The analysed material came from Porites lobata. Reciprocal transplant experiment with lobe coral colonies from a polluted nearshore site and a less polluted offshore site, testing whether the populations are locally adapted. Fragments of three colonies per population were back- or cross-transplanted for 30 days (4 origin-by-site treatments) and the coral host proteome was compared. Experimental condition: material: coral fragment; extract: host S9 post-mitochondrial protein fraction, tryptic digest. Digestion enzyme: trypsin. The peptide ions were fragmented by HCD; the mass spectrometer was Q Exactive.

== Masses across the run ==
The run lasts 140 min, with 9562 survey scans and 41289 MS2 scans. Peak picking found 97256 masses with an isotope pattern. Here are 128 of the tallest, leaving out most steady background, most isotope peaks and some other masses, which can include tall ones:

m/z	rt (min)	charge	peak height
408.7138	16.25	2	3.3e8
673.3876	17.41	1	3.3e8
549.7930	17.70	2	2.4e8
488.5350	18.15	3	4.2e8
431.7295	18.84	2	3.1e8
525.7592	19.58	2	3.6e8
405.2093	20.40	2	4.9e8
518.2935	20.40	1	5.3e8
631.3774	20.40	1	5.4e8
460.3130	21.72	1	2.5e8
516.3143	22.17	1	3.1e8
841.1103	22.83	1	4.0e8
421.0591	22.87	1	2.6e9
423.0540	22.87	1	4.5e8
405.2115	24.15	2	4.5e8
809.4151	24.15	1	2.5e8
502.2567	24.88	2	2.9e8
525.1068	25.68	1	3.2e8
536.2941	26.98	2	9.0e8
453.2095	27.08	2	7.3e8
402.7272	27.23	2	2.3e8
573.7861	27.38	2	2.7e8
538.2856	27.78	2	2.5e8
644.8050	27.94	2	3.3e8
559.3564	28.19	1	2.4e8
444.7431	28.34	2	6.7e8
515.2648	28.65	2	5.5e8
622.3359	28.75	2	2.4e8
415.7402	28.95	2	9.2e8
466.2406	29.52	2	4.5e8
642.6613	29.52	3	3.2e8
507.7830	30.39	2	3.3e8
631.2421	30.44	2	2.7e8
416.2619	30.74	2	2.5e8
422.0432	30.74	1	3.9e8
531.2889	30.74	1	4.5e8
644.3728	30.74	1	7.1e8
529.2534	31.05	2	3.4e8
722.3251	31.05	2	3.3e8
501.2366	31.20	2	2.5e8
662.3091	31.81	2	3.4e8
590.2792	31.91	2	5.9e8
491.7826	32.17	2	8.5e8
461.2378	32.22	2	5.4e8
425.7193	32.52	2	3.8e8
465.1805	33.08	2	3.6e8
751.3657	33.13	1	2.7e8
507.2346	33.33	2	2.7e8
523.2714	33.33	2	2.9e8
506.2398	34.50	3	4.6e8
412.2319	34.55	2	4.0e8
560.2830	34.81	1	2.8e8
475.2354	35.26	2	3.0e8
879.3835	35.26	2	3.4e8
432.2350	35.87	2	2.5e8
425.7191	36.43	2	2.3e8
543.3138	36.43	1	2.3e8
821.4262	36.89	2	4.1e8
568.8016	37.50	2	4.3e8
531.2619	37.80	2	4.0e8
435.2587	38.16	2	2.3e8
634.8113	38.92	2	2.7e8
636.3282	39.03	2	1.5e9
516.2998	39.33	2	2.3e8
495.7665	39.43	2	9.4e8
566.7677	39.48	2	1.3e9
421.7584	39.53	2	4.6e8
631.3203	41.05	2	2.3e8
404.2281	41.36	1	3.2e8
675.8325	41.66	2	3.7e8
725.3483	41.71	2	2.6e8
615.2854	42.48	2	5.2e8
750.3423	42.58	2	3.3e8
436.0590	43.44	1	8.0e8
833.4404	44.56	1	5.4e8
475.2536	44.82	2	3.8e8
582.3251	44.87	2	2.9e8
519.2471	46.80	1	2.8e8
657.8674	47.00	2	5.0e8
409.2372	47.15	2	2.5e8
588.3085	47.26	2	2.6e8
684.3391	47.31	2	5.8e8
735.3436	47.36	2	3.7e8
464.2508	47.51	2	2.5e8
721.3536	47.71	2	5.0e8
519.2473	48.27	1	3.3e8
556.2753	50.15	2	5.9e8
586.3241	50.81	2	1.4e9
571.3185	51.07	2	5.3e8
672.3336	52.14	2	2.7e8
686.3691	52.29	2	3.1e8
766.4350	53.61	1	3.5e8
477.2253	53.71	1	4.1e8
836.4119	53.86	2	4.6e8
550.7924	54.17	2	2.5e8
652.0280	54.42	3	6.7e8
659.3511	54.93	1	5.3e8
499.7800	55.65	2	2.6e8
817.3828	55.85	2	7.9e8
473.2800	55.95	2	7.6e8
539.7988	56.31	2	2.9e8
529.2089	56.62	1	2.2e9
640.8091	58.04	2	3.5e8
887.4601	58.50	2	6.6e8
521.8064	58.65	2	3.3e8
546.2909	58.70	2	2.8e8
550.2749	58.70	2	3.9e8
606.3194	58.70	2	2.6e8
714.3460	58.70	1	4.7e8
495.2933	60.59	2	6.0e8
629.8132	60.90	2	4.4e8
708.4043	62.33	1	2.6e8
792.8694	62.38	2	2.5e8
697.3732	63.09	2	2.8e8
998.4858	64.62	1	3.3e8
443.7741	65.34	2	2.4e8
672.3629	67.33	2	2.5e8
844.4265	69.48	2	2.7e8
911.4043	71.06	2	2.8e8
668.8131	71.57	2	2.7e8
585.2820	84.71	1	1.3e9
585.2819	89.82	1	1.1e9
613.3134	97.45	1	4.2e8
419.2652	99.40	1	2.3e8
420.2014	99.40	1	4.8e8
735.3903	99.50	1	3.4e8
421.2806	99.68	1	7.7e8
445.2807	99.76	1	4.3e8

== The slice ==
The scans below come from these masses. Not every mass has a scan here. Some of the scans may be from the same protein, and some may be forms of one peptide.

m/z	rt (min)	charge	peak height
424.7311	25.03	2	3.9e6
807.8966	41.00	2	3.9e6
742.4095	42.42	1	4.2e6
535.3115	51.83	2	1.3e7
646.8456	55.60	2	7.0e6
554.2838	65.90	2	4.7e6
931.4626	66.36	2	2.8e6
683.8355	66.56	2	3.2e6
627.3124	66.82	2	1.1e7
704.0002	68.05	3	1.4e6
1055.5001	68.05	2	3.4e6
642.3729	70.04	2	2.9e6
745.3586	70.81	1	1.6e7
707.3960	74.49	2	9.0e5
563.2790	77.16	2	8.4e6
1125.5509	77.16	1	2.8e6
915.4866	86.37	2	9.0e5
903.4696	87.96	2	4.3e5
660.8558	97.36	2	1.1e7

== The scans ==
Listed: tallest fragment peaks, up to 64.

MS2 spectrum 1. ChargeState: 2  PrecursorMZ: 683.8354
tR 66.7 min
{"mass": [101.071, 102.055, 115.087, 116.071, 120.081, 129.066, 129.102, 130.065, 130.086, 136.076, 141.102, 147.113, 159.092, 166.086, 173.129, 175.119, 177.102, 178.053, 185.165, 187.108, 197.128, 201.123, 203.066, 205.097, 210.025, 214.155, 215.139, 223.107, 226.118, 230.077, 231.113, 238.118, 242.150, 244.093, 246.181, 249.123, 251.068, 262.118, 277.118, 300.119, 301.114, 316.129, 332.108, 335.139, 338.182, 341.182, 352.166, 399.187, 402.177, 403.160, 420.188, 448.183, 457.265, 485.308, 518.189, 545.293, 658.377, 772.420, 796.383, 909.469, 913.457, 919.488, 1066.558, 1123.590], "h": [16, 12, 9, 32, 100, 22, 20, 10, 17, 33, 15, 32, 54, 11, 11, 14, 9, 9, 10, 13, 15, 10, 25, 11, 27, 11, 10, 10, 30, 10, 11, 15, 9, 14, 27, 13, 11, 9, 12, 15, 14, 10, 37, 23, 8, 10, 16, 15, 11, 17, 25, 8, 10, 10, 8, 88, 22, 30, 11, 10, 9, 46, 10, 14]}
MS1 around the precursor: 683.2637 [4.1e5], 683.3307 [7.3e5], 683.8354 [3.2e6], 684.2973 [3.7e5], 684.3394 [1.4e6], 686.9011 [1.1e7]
ID: AGDGFFNLPSDVK (0.99)
Explained peaks: 101.07 is a2, 120.08 is immonium F, 129.07 is b2, 129.10 is y1-H2O, 130.09 is y1-NH3, 147.11 is y1, 230.08 is int(GDG), 244.09 is b3, 246.18 is y2, 300.12 is int(PSD), 301.11 is b4, 352.17 is int(GFF), 399.19 is int(PSDV), 420.19 is a5, 448.18 is b5, 545.29 is y5, 658.38 is y6, 772.42 is y7, 919.49 is y8, 1066.56 is y9

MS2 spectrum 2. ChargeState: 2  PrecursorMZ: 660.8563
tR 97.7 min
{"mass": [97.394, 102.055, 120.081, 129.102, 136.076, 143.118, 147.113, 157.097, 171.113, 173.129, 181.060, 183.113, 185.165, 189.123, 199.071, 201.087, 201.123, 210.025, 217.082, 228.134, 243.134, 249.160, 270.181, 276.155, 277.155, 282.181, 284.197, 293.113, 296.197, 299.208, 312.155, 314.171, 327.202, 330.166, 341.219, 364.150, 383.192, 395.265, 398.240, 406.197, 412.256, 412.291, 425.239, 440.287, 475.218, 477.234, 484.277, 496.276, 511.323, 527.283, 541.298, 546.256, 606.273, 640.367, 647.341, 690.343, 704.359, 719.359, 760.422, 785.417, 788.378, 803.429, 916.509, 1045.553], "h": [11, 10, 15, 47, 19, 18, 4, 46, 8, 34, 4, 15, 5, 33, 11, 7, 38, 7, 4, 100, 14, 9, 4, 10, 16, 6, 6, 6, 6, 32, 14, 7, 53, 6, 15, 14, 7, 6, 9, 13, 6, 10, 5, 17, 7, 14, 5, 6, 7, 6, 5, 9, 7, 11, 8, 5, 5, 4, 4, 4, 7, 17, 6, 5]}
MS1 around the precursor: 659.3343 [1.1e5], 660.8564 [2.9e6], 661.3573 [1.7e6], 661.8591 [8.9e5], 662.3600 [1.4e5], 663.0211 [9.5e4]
ID: GVAVIAEYLESLG (0.99)
Explained peaks: 102.06 is immonium E, 129.10 is a2, 136.08 is immonium Y, 157.10 is b2, 171.11 is y2-H2O, 173.13 is int(SL-CO), 183.11 is int(SL-H2O), 189.12 is y2, 199.07 is int(ES-H2O), 201.09 is int(AE), 201.12 is int(SL), 217.08 is int(ES), 228.13 is b3, 243.13 is int(LE), 249.16 is int(YL-CO), 270.18 is int(VAV), 276.16 is y3, 277.16 is int(YL), 284.20 is int(AVI), 293.11 is int(EY), 299.21 is a4, 312.16 is int(LES-H2O), 314.17 is int(IAE), 327.20 is b4, 330.17 is int(LES), 364.15 is int(AEY), 406.20 is int(EYL), 412.29 is a5, 440.29 is b5, 477.23 is int(IAEY), 511.32 is b6, 640.37 is b7, 785.42 is b8-H2O, 803.43 is b8, 916.51 is b9, 1045.55 is b10

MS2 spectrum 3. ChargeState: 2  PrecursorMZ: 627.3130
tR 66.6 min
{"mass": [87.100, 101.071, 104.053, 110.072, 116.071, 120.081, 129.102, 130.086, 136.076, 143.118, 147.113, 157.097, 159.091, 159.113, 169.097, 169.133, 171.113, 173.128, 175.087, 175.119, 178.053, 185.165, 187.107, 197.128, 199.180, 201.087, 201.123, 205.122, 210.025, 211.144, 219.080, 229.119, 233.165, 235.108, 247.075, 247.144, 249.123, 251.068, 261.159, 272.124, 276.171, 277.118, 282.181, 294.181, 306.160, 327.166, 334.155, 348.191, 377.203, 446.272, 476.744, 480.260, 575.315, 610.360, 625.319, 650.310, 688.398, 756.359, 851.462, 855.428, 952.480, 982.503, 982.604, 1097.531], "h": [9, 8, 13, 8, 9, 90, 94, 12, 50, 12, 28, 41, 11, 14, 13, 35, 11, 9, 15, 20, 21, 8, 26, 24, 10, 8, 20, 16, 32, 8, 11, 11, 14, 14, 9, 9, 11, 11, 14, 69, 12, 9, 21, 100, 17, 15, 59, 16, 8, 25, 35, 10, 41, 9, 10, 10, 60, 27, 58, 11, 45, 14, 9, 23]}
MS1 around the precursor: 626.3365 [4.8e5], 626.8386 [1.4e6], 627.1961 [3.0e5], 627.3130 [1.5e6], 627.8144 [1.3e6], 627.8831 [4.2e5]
ID: GVDMYIESLAR (0.99)
Explained peaks: 104.05 is immonium M, 129.10 is a2, 136.08 is immonium Y, 157.10 is b2, 175.12 is y1, 272.12 is b3, 446.27 is y4, 575.32 is y5, 688.40 is y6, 851.46 is y7, 982.50 is y8, 1097.53 is y9

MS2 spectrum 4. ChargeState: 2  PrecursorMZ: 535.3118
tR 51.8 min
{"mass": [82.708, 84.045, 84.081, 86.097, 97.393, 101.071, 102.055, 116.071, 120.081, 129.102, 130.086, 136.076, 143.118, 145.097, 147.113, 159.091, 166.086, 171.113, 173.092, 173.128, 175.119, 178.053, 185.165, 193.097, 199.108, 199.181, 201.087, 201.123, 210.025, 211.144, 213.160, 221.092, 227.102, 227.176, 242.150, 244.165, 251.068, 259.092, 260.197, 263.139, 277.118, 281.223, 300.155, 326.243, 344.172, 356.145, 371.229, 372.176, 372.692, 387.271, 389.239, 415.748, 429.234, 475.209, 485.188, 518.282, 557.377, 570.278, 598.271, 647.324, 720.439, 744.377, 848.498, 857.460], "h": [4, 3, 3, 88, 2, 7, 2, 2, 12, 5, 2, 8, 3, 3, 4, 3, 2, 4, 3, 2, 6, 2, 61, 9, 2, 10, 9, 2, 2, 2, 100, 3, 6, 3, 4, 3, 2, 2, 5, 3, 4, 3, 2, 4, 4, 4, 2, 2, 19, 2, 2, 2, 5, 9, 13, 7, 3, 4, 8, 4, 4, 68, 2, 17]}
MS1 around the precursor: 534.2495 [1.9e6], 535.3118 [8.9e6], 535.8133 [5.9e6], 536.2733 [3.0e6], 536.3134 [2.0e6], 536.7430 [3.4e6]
ID: VLIPEEELK (0.98)
Explained peaks: 84.05 is immonium E-H2O, 84.08 is immonium K-NH3, 86.10 is immonium L/I, 102.06 is immonium E, 129.10 is y1-H2O, 130.09 is y1-NH3, 147.11 is y1, 185.17 is a2, 199.11 is int(PE-CO), 199.18 is int(LI-CO), 211.14 is int(IP), 213.16 is b2, 227.10 is int(PE), 227.18 is int(LI), 259.09 is int(EE), 260.20 is y2, 326.24 is b3, 356.15 is int(PEE), 371.23 is y3-H2O, 372.18 is int(EEL), 372.69 is y6^2+, 389.24 is y3, 429.23 is y7^2+, 485.19 is int(PEEE), 518.28 is y4, 598.27 is int(PEEEL), 647.32 is y5, 744.38 is y6, 857.46 is y7

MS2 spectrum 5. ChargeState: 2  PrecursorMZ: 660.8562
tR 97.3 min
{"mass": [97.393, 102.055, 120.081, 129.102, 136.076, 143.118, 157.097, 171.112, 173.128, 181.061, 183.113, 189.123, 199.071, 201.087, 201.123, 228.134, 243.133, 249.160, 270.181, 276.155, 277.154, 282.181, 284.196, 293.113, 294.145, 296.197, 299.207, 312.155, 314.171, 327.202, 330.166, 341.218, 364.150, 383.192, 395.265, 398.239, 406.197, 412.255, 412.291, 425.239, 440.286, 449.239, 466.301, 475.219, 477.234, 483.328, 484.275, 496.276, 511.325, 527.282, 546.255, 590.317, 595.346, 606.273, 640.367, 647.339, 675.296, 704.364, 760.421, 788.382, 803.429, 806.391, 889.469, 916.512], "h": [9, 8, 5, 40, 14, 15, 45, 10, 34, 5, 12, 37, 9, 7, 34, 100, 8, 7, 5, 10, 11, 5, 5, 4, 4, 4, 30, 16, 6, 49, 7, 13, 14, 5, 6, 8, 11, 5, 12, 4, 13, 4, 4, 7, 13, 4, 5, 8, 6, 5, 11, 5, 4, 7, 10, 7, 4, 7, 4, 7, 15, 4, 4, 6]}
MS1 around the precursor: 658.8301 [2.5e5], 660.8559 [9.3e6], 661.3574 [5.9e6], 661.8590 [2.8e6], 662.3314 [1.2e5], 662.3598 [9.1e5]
Same precursor as scan 2 and at about the same time. The peaks in common include that scan's b4, b5, b6, b7, b8, b9, y2 and y3.
ID: GVAVIAEYLESLG (0.99)
Explained peaks: 102.06 is immonium E, 129.10 is a2, 136.08 is immonium Y, 157.10 is b2, 171.11 is y2-H2O, 173.13 is int(SL-CO), 183.11 is int(SL-H2O), 189.12 is y2, 201.09 is int(AE), 201.12 is int(SL), 228.13 is b3, 243.13 is int(LE), 249.16 is int(YL-CO), 270.18 is int(VAV), 276.16 is y3, 277.15 is int(YL), 284.20 is int(AVI), 293.11 is int(EY), 299.21 is a4, 312.16 is int(LES-H2O), 314.17 is int(IAE), 327.20 is b4, 330.17 is int(LES), 364.15 is int(AEY), 406.20 is int(EYL), 412.29 is a5, 440.29 is b5, 477.23 is int(IAEY), 483.33 is a6, 511.33 is b6, 640.37 is b7, 803.43 is b8, 916.51 is b9

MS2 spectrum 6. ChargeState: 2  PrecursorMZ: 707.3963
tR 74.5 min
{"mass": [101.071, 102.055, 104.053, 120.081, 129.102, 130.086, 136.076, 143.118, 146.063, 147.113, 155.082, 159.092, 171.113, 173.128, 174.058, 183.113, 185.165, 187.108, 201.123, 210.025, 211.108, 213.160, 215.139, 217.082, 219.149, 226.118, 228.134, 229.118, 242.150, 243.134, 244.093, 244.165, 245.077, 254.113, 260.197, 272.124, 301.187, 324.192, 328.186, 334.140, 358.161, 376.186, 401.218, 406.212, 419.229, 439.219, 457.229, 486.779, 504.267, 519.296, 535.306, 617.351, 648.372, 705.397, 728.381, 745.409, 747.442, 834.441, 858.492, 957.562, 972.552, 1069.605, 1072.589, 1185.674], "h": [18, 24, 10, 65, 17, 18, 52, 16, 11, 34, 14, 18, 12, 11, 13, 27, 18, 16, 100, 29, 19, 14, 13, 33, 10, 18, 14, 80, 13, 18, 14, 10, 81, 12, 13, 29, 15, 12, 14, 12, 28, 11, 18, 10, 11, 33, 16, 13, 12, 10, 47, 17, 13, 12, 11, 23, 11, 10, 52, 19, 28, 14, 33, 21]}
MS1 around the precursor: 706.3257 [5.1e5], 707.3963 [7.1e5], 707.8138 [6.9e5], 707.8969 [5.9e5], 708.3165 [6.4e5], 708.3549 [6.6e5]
ID: EVLDVLQLDEIK (0.99)
Explained peaks: 101.07 is immonium Q, 102.06 is a1, 129.10 is y1-H2O, 130.09 is y1-NH3, 147.11 is y1, 201.12 is a2, 211.11 is b2-H2O, 229.12 is b2, 260.20 is y2, 324.19 is b3-H2O, 328.19 is int(VLD), 358.16 is int(LDE), 439.22 is b4-H2O, 457.23 is b4, 504.27 is y4, 617.35 is y5, 728.38 is y6-NH3, 745.41 is y6, 858.49 is y7, 957.56 is y8, 1072.59 is y9, 1185.67 is y10

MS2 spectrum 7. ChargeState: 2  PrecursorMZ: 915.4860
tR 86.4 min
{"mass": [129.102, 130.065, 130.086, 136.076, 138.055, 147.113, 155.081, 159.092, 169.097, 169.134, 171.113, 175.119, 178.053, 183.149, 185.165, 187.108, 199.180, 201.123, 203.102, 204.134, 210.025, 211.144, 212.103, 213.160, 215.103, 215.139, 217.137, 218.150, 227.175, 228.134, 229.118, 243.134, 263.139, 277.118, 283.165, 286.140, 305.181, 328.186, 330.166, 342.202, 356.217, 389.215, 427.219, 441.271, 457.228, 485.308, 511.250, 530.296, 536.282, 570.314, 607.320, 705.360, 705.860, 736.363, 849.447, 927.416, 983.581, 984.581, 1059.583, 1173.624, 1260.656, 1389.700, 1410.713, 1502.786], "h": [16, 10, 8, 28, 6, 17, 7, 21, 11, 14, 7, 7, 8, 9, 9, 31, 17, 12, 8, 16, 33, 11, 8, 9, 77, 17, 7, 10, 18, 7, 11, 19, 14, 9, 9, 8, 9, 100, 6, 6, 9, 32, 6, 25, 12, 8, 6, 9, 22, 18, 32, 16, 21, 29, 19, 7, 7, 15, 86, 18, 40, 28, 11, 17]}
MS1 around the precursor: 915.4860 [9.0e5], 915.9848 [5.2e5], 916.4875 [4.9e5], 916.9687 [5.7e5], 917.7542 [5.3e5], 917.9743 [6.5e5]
ID: DVILESNPLLEAFGNAK (0.99)
Explained peaks: 129.10 is y1-H2O, 130.09 is y1-NH3, 147.11 is y1, 183.15 is int(PL-CO), 185.17 is int(VI-CO), 187.11 is a2, 199.18 is int(IL-CO), 201.12 is y2-NH3, 211.14 is int(PL), 212.10 is int(NP), 213.16 is int(VI), 215.10 is b2, 215.14 is int(LE-CO), 218.15 is y2, 227.18 is int(IL), 243.13 is int(LE), 328.19 is b3, 330.17 is int(LES), 356.22 is int(ILE), 389.22 is y4, 441.27 is b4, 530.30 is y10^2+, 536.28 is y5, 570.31 is b5, 607.32 is y6, 736.36 is y7, 849.45 is y8, 1059.58 is y10, 1173.62 is y11, 1260.66 is y12, 1389.70 is y13, 1502.79 is y14

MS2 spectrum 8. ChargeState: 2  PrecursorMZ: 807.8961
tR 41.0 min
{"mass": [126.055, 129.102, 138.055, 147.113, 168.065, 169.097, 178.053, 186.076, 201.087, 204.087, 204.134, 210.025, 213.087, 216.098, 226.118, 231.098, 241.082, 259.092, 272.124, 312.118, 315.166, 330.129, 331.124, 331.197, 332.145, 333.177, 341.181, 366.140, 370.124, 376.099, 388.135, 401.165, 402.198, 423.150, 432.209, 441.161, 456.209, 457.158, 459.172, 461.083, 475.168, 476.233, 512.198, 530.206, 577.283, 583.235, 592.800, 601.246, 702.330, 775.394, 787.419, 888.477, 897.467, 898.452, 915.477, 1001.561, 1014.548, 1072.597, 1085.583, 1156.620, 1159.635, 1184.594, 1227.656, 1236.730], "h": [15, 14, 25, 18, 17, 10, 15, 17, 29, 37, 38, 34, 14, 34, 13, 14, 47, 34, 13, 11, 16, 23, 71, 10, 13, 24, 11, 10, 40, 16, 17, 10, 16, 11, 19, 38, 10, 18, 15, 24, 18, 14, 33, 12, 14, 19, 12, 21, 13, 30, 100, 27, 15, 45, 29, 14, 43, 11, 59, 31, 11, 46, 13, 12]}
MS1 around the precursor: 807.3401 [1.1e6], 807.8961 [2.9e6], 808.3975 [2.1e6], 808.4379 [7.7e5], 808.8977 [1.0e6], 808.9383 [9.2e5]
ID: EEEAAAVQPLTAEEK (0.99)
Explained peaks: 129.10 is y1-H2O, 147.11 is y1, 201.09 is int(EA), 226.12 is int(QP), 231.10 is a2, 241.08 is b2-H2O, 259.09 is b2, 272.12 is int(EAA), 312.12 is int(EEA-H2O), 330.13 is int(EEA), 370.12 is b3-H2O, 388.14 is b3, 401.17 is int(EEAA), 441.16 is b4-H2O, 459.17 is b4, 476.23 is y4, 512.20 is b5-H2O, 530.21 is b5, 577.28 is y5, 583.24 is b6-H2O, 601.25 is b6, 787.42 is y7, 897.47 is y8-H2O, 898.45 is y8-NH3, 915.48 is y8, 1014.55 is y9, 1085.58 is y10, 1156.62 is y11, 1227.66 is y12
Looks chimeric with: LTNQSAIIGSQVEQK [z=2] - 775.39 is y7, 888.48 is y8, 1001.56 is y9, 1072.60 is y10, 1159.64 is y11

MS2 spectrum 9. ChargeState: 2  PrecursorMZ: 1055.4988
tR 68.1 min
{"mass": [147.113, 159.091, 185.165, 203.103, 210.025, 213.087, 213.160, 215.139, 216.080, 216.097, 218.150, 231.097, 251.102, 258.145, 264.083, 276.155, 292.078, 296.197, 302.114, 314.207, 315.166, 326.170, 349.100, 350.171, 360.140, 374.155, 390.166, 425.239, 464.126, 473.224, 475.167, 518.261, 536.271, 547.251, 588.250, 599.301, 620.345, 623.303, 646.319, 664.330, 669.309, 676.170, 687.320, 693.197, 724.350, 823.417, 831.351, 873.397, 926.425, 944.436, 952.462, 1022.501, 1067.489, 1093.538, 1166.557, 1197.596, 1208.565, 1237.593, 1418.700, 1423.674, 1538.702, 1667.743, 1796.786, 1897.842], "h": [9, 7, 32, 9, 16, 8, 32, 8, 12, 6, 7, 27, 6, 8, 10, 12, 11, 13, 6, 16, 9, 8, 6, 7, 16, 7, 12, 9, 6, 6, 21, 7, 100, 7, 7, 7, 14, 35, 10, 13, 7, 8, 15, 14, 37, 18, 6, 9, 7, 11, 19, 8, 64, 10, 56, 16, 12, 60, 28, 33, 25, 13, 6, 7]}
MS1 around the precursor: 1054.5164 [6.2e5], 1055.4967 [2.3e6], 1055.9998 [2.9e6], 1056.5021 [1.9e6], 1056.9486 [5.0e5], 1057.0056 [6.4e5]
ID: VLTEEDWAVDEVTSPYEK (0.99)
Explained peaks: 147.11 is y1, 159.09 is immonium W, 185.17 is a2, 203.10 is int(TE-CO), 213.09 is int(TE-H2O), 213.16 is b2, 215.14 is int(LT), 231.10 is int(TE), 258.15 is y2-H2O, 276.16 is y2, 296.20 is b3-H2O, 302.11 is int(DW), 314.21 is b3, 360.14 is int(TEE), 390.17 is int(PYE), 425.24 is b4-H2O, 473.22 is int(LTEE), 475.17 is int(TEED), 518.26 is y4-H2O, 536.27 is y4, 623.30 is y5, 669.31 is b6-H2O, 687.32 is b6, 724.35 is y6, 823.42 is y7, 873.40 is b7, 926.43 is b8-H2O, 944.44 is b8, 952.46 is y8, 1067.49 is y9, 1166.56 is y10, 1237.59 is y11, 1423.67 is y12, 1538.70 is y13, 1667.74 is y14, 1796.79 is y15, 1897.84 is y16

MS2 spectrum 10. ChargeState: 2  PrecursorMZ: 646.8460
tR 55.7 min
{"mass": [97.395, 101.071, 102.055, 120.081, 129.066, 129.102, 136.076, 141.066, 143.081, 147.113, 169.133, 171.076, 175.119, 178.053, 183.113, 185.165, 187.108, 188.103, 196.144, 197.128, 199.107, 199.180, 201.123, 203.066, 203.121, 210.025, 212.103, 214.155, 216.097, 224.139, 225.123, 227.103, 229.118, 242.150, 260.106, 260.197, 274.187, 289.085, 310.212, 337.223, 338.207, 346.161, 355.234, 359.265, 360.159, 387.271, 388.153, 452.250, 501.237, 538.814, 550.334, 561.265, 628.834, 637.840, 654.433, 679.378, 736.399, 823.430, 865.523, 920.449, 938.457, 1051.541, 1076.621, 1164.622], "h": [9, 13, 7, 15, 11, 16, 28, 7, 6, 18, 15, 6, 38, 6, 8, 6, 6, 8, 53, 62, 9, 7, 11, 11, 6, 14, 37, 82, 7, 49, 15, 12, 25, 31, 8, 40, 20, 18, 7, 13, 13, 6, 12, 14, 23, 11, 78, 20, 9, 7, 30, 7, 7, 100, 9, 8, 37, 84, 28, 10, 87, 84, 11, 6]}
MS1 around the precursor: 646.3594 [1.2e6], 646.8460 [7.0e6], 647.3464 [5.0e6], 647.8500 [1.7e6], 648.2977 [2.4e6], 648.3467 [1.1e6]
ID: QLLDSGEYIVR (0.99)
Explained peaks: 101.07 is a1, 102.06 is immonium E, 136.08 is immonium Y, 175.12 is y1, 201.12 is int(LD-CO), 203.07 is int(DS), 214.16 is a2, 224.14 is b2-H2O, 225.12 is b2-NH3, 229.12 is int(LD), 242.15 is b2, 274.19 is y2, 337.22 is b3-H2O, 338.21 is b3-NH3, 355.23 is b3, 387.27 is y3, 452.25 is b4-H2O, 550.33 is y4, 637.84 is parent-H2O^2+, 679.38 is y5, 736.40 is y6, 823.43 is y7, 920.45 is y8-H2O, 938.46 is y8, 1051.54 is y9, 1164.62 is y10

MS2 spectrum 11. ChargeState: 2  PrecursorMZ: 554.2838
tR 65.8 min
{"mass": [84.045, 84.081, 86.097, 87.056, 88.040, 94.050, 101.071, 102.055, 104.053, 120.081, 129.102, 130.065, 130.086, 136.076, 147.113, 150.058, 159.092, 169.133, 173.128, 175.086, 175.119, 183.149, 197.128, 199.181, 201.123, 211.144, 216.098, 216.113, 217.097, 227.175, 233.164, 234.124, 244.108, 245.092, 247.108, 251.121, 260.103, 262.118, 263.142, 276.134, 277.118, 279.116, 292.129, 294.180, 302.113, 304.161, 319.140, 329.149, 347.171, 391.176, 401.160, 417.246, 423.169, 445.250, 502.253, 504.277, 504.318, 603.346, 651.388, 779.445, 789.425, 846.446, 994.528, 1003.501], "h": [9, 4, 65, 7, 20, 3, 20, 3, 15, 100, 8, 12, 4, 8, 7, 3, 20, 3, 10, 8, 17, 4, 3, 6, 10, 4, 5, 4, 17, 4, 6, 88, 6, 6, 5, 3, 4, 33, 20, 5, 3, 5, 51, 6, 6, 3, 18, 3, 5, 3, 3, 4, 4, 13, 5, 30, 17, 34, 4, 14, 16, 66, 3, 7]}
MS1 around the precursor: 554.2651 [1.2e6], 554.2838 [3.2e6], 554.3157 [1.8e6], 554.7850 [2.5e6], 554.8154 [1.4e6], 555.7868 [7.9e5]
ID: NFGWVSLER (0.99)
Explained peaks: 84.05 is immonium E-H2O, 86.10 is immonium L/I, 87.06 is a1, 102.06 is immonium E, 120.08 is immonium F, 159.09 is immonium W, 173.13 is int(SL-CO), 175.12 is y1, 201.12 is int(SL), 234.12 is a2, 244.11 is b2-H2O, 245.09 is b2-NH3, 262.12 is b2, 302.11 is b3-NH3, 304.16 is y2, 319.14 is b3, 391.18 is int(FGW), 417.25 is y3, 504.28 is y4, 603.35 is y5, 789.43 is y6, 846.45 is y7

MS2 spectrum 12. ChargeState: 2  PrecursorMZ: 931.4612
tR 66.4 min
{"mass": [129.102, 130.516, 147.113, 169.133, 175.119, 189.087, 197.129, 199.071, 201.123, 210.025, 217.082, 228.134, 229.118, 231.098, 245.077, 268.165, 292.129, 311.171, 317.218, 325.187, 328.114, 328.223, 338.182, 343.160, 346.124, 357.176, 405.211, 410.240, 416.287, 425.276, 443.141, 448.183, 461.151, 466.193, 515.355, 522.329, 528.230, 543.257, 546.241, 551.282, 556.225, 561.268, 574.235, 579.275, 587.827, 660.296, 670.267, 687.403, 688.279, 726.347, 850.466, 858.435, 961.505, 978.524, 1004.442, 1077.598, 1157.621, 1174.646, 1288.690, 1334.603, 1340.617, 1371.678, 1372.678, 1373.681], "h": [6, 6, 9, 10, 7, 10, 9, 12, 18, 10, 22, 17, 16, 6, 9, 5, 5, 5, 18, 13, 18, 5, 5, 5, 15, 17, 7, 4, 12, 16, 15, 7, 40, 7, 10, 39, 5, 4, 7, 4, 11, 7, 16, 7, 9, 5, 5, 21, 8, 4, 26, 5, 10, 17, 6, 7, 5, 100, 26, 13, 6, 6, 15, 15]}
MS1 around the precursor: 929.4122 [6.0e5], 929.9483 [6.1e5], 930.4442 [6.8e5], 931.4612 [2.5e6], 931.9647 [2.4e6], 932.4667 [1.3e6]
ID: DTEDLNPVQYGDVVGLK (0.99)
Explained peaks: 129.10 is y1-H2O, 147.11 is y1, 169.13 is int(PV-CO), 189.09 is a2, 197.13 is int(PV), 199.07 is b2-H2O, 201.12 is int(DL-CO), 217.08 is b2, 228.13 is int(LN), 229.12 is int(DL), 231.10 is int(TE), 245.08 is int(ED), 292.13 is int(QY), 311.17 is int(NPV), 317.22 is y3, 325.19 is int(LNP), 328.11 is b3-H2O, 343.16 is int(DLN), 346.12 is b3, 416.29 is y4, 443.14 is b4-H2O, 461.15 is b4, 515.36 is y5, 546.24 is a5, 556.23 is b5-H2O, 574.24 is b5, 587.83 is y11^2+, 660.30 is int(PVQYGD), 670.27 is b6-H2O, 687.40 is y7, 688.28 is b6, 850.47 is y8, 961.51 is y9-NH3, 978.52 is y9, 1077.60 is y10, 1157.62 is y11-NH3, 1174.65 is y11, 1288.69 is y12

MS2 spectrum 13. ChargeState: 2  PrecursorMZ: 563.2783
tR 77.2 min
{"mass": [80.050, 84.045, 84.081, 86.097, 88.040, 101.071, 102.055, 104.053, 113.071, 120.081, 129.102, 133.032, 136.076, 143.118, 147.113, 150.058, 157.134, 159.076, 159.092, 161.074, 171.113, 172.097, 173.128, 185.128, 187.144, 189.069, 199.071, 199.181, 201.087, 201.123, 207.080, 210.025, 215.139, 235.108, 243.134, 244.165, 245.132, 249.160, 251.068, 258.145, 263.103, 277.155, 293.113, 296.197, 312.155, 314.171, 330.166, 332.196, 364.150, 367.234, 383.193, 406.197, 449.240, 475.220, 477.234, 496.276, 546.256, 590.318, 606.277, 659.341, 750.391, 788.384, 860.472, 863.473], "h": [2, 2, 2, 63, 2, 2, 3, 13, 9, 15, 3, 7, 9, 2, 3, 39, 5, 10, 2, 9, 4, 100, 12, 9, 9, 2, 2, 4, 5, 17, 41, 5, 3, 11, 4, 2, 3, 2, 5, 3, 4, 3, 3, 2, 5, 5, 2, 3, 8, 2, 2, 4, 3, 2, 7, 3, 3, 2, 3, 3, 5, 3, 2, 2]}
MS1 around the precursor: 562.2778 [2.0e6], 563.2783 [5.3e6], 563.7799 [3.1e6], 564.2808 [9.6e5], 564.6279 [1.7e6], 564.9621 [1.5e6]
ID: IAEYLESLGM (0.99)
Explained peaks: 84.05 is immonium E-H2O, 86.10 is immonium L/I, 102.06 is immonium E, 104.05 is immonium M, 136.08 is immonium Y, 150.06 is y1, 157.13 is a2, 185.13 is b2, 189.07 is y2-H2O, 207.08 is y2, 258.15 is int(SLG), 312.16 is int(LES-H2O), 314.17 is b3, 330.17 is int(LES), 364.15 is int(AEY), 406.20 is int(EYL), 449.24 is a4, 477.23 is b4, 590.32 is b5, 788.38 is b7-H2O

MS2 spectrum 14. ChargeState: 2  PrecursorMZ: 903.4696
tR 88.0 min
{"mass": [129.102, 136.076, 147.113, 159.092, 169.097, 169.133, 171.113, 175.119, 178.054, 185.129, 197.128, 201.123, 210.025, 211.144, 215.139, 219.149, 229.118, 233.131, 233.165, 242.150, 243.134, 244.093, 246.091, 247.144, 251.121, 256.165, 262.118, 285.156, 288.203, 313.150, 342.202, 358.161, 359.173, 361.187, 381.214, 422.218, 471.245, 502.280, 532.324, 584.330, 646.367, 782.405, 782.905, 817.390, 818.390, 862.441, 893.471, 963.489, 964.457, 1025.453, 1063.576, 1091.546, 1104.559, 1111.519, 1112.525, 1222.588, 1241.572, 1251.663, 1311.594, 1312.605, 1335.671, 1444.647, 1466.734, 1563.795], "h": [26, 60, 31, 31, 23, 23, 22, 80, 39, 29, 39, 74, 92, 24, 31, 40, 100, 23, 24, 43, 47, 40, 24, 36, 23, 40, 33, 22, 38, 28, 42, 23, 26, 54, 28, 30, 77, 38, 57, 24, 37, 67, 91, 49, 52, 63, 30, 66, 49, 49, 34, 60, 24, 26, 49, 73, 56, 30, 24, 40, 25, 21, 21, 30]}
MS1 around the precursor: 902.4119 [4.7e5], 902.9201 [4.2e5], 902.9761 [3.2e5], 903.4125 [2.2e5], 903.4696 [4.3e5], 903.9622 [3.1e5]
ID: DLIELMQTSENPFIR (0.90)
Explained peaks: 175.12 is y1, 201.12 is a2, 229.12 is b2, 288.20 is y2, 342.20 is b3, 359.17 is int(NPF), 471.25 is b4, 532.32 is y4, 584.33 is b5, 646.37 is y5, 862.44 is y7, 963.49 is y8, 1091.55 is y9, 1222.59 is y10, 1335.67 is y11

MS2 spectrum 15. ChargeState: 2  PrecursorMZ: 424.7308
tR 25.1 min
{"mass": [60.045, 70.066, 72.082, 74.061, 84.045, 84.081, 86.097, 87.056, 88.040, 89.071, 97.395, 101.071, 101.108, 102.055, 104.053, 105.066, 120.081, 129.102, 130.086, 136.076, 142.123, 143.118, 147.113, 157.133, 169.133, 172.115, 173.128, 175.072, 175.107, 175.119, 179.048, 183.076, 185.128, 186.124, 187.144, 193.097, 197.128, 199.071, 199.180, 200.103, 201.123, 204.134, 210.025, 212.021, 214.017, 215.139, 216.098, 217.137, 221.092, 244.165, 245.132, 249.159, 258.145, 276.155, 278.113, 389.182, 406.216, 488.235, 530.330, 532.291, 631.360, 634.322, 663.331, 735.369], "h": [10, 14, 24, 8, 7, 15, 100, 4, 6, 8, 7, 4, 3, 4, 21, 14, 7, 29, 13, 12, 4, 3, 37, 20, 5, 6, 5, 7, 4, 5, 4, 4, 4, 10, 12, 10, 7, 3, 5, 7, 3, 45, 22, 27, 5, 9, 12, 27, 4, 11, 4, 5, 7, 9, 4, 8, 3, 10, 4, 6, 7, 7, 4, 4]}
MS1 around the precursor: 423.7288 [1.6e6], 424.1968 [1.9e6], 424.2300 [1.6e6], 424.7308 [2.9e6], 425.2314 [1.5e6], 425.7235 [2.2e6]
ID: ITAMTSPK (0.70)
Explained peaks: 60.05 is immonium S, 70.07 is immonium P, 74.06 is immonium T, 84.08 is immonium K-NH3, 86.10 is immonium L/I, 101.11 is immonium K, 104.05 is immonium M, 129.10 is y1-H2O, 130.09 is y1-NH3, 147.11 is y1, 187.14 is a2, 197.13 is b2-H2O, 215.14 is b2, 244.17 is y2, 634.32 is y6, 735.37 is y7

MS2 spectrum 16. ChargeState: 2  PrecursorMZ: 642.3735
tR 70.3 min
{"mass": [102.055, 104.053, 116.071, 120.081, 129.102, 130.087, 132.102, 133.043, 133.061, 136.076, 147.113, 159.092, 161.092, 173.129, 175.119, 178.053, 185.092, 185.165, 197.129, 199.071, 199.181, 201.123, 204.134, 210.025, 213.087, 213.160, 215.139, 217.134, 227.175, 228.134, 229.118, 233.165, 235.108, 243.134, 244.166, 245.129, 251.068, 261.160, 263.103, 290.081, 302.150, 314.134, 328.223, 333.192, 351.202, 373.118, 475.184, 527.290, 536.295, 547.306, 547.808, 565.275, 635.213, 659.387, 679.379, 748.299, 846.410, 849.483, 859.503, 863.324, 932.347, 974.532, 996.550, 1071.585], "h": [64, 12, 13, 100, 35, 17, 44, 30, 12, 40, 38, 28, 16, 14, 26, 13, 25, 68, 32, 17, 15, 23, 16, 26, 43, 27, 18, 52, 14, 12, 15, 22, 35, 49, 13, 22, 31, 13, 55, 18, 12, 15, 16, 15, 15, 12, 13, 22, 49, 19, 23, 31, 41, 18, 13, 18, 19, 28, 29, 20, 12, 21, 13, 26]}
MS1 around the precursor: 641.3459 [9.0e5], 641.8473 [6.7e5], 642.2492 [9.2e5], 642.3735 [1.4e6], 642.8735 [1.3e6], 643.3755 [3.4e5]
ID: VLPDTVVNIWK (0.99)
Explained peaks: 129.10 is y1-H2O, 130.09 is y1-NH3, 147.11 is y1, 159.09 is immonium W, 185.17 is a2, 213.16 is b2, 314.13 is int(PDT), 333.19 is y2, 527.29 is y9-H2O^2+, 536.30 is y9^2+, 659.39 is y5, 859.50 is y7, 974.53 is y8, 1071.59 is y9

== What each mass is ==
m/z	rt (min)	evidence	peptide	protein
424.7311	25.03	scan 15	ITAMTSPK (uncertain)	NAD-dependent epimerase/dehydratase domain-containing protein (A0ABN8NHZ0), if the peptide is right
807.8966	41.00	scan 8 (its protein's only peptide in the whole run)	EEEAAAVQPLTAEEK	B(0,+)-type amino acid transporter 1 (A0ABN8Q2M4) (rests on one peptide)
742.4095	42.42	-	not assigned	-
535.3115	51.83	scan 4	VLIPEEELK	Fe2OG dioxygenase domain-containing protein (A0ABN8NUQ2)
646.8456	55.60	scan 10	QLLDSGEYIVR	NAD-dependent epimerase/dehydratase domain-containing protein (A0ABN8NHZ0)
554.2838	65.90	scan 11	NFGWVSLER	Fe2OG dioxygenase domain-containing protein (A0ABN8NUQ2)
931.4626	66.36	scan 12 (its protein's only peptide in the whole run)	DTEDLNPVQYGDVVGLK	Uncharacterized protein (A0ABN8PFY4) (rests on one peptide)
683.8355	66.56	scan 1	AGDGFFNLPSDVK	Fe2OG dioxygenase domain-containing protein (A0ABN8NUQ2)
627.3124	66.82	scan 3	GVDMYIESLAR	Glycogen [starch] synthase (A0ABN8P2T8)
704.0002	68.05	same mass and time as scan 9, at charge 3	VLTEEDWAVDEVTSPYEK	a variant or close relative of NAD-dependent epimerase/dehydratase domain-containing protein (A0ABN8NHZ0)
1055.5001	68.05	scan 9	VLTEEDWAVDEVTSPYEK	a variant or close relative of NAD-dependent epimerase/dehydratase domain-containing protein (A0ABN8NHZ0)
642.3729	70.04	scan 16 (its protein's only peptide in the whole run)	VLPDTVVNIWK	Beta-hexosaminidase (A0ABN8P736) (rests on one peptide)
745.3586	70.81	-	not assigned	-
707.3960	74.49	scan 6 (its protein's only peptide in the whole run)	EVLDVLQLDEIK	Glutamate--cysteine ligase (A0ABN8NUW6) (rests on one peptide)
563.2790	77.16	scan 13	IAEYLESLGM	Profilin (A0ABN8NEQ9)
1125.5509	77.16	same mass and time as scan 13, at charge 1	IAEYLESLGM	Profilin (A0ABN8NEQ9)
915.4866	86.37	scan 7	DVILESNPLLEAFGNAK	Uncharacterized protein (A0ABN8N259)
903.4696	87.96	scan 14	DLIELMQTSENPFIR	Uncharacterized protein (A0ABN8N259)
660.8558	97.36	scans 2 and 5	GVAVIAEYLESLG	Profilin (A0ABN8NEQ9)

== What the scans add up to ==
- Scans 1, 4 and 11: 3 peptides of Fe2OG dioxygenase domain-containing protein (PLOB_00027181, A0ABN8NUQ2). These scans cover residues 64-76, 87-95 and 263-271 of its 317 residues.
- Scans 2, 5 and 13: 2 peptides of Profilin (PLOB_00014930, A0ABN8NEQ9). These scans cover residues 127-140 of its 140 residues.
- Scans 7 and 14: 2 peptides of Uncharacterized protein (PLOB_00048147, A0ABN8N259). These scans cover residues 121-137 and 505-519 of its 1759 residues.
- Scans 9 and 10: 2 peptides of NAD-dependent epimerase/dehydratase domain-containing protein (PLOB_00012619, A0ABN8NHZ0) or of its close relatives. Scan 15 may belong here too.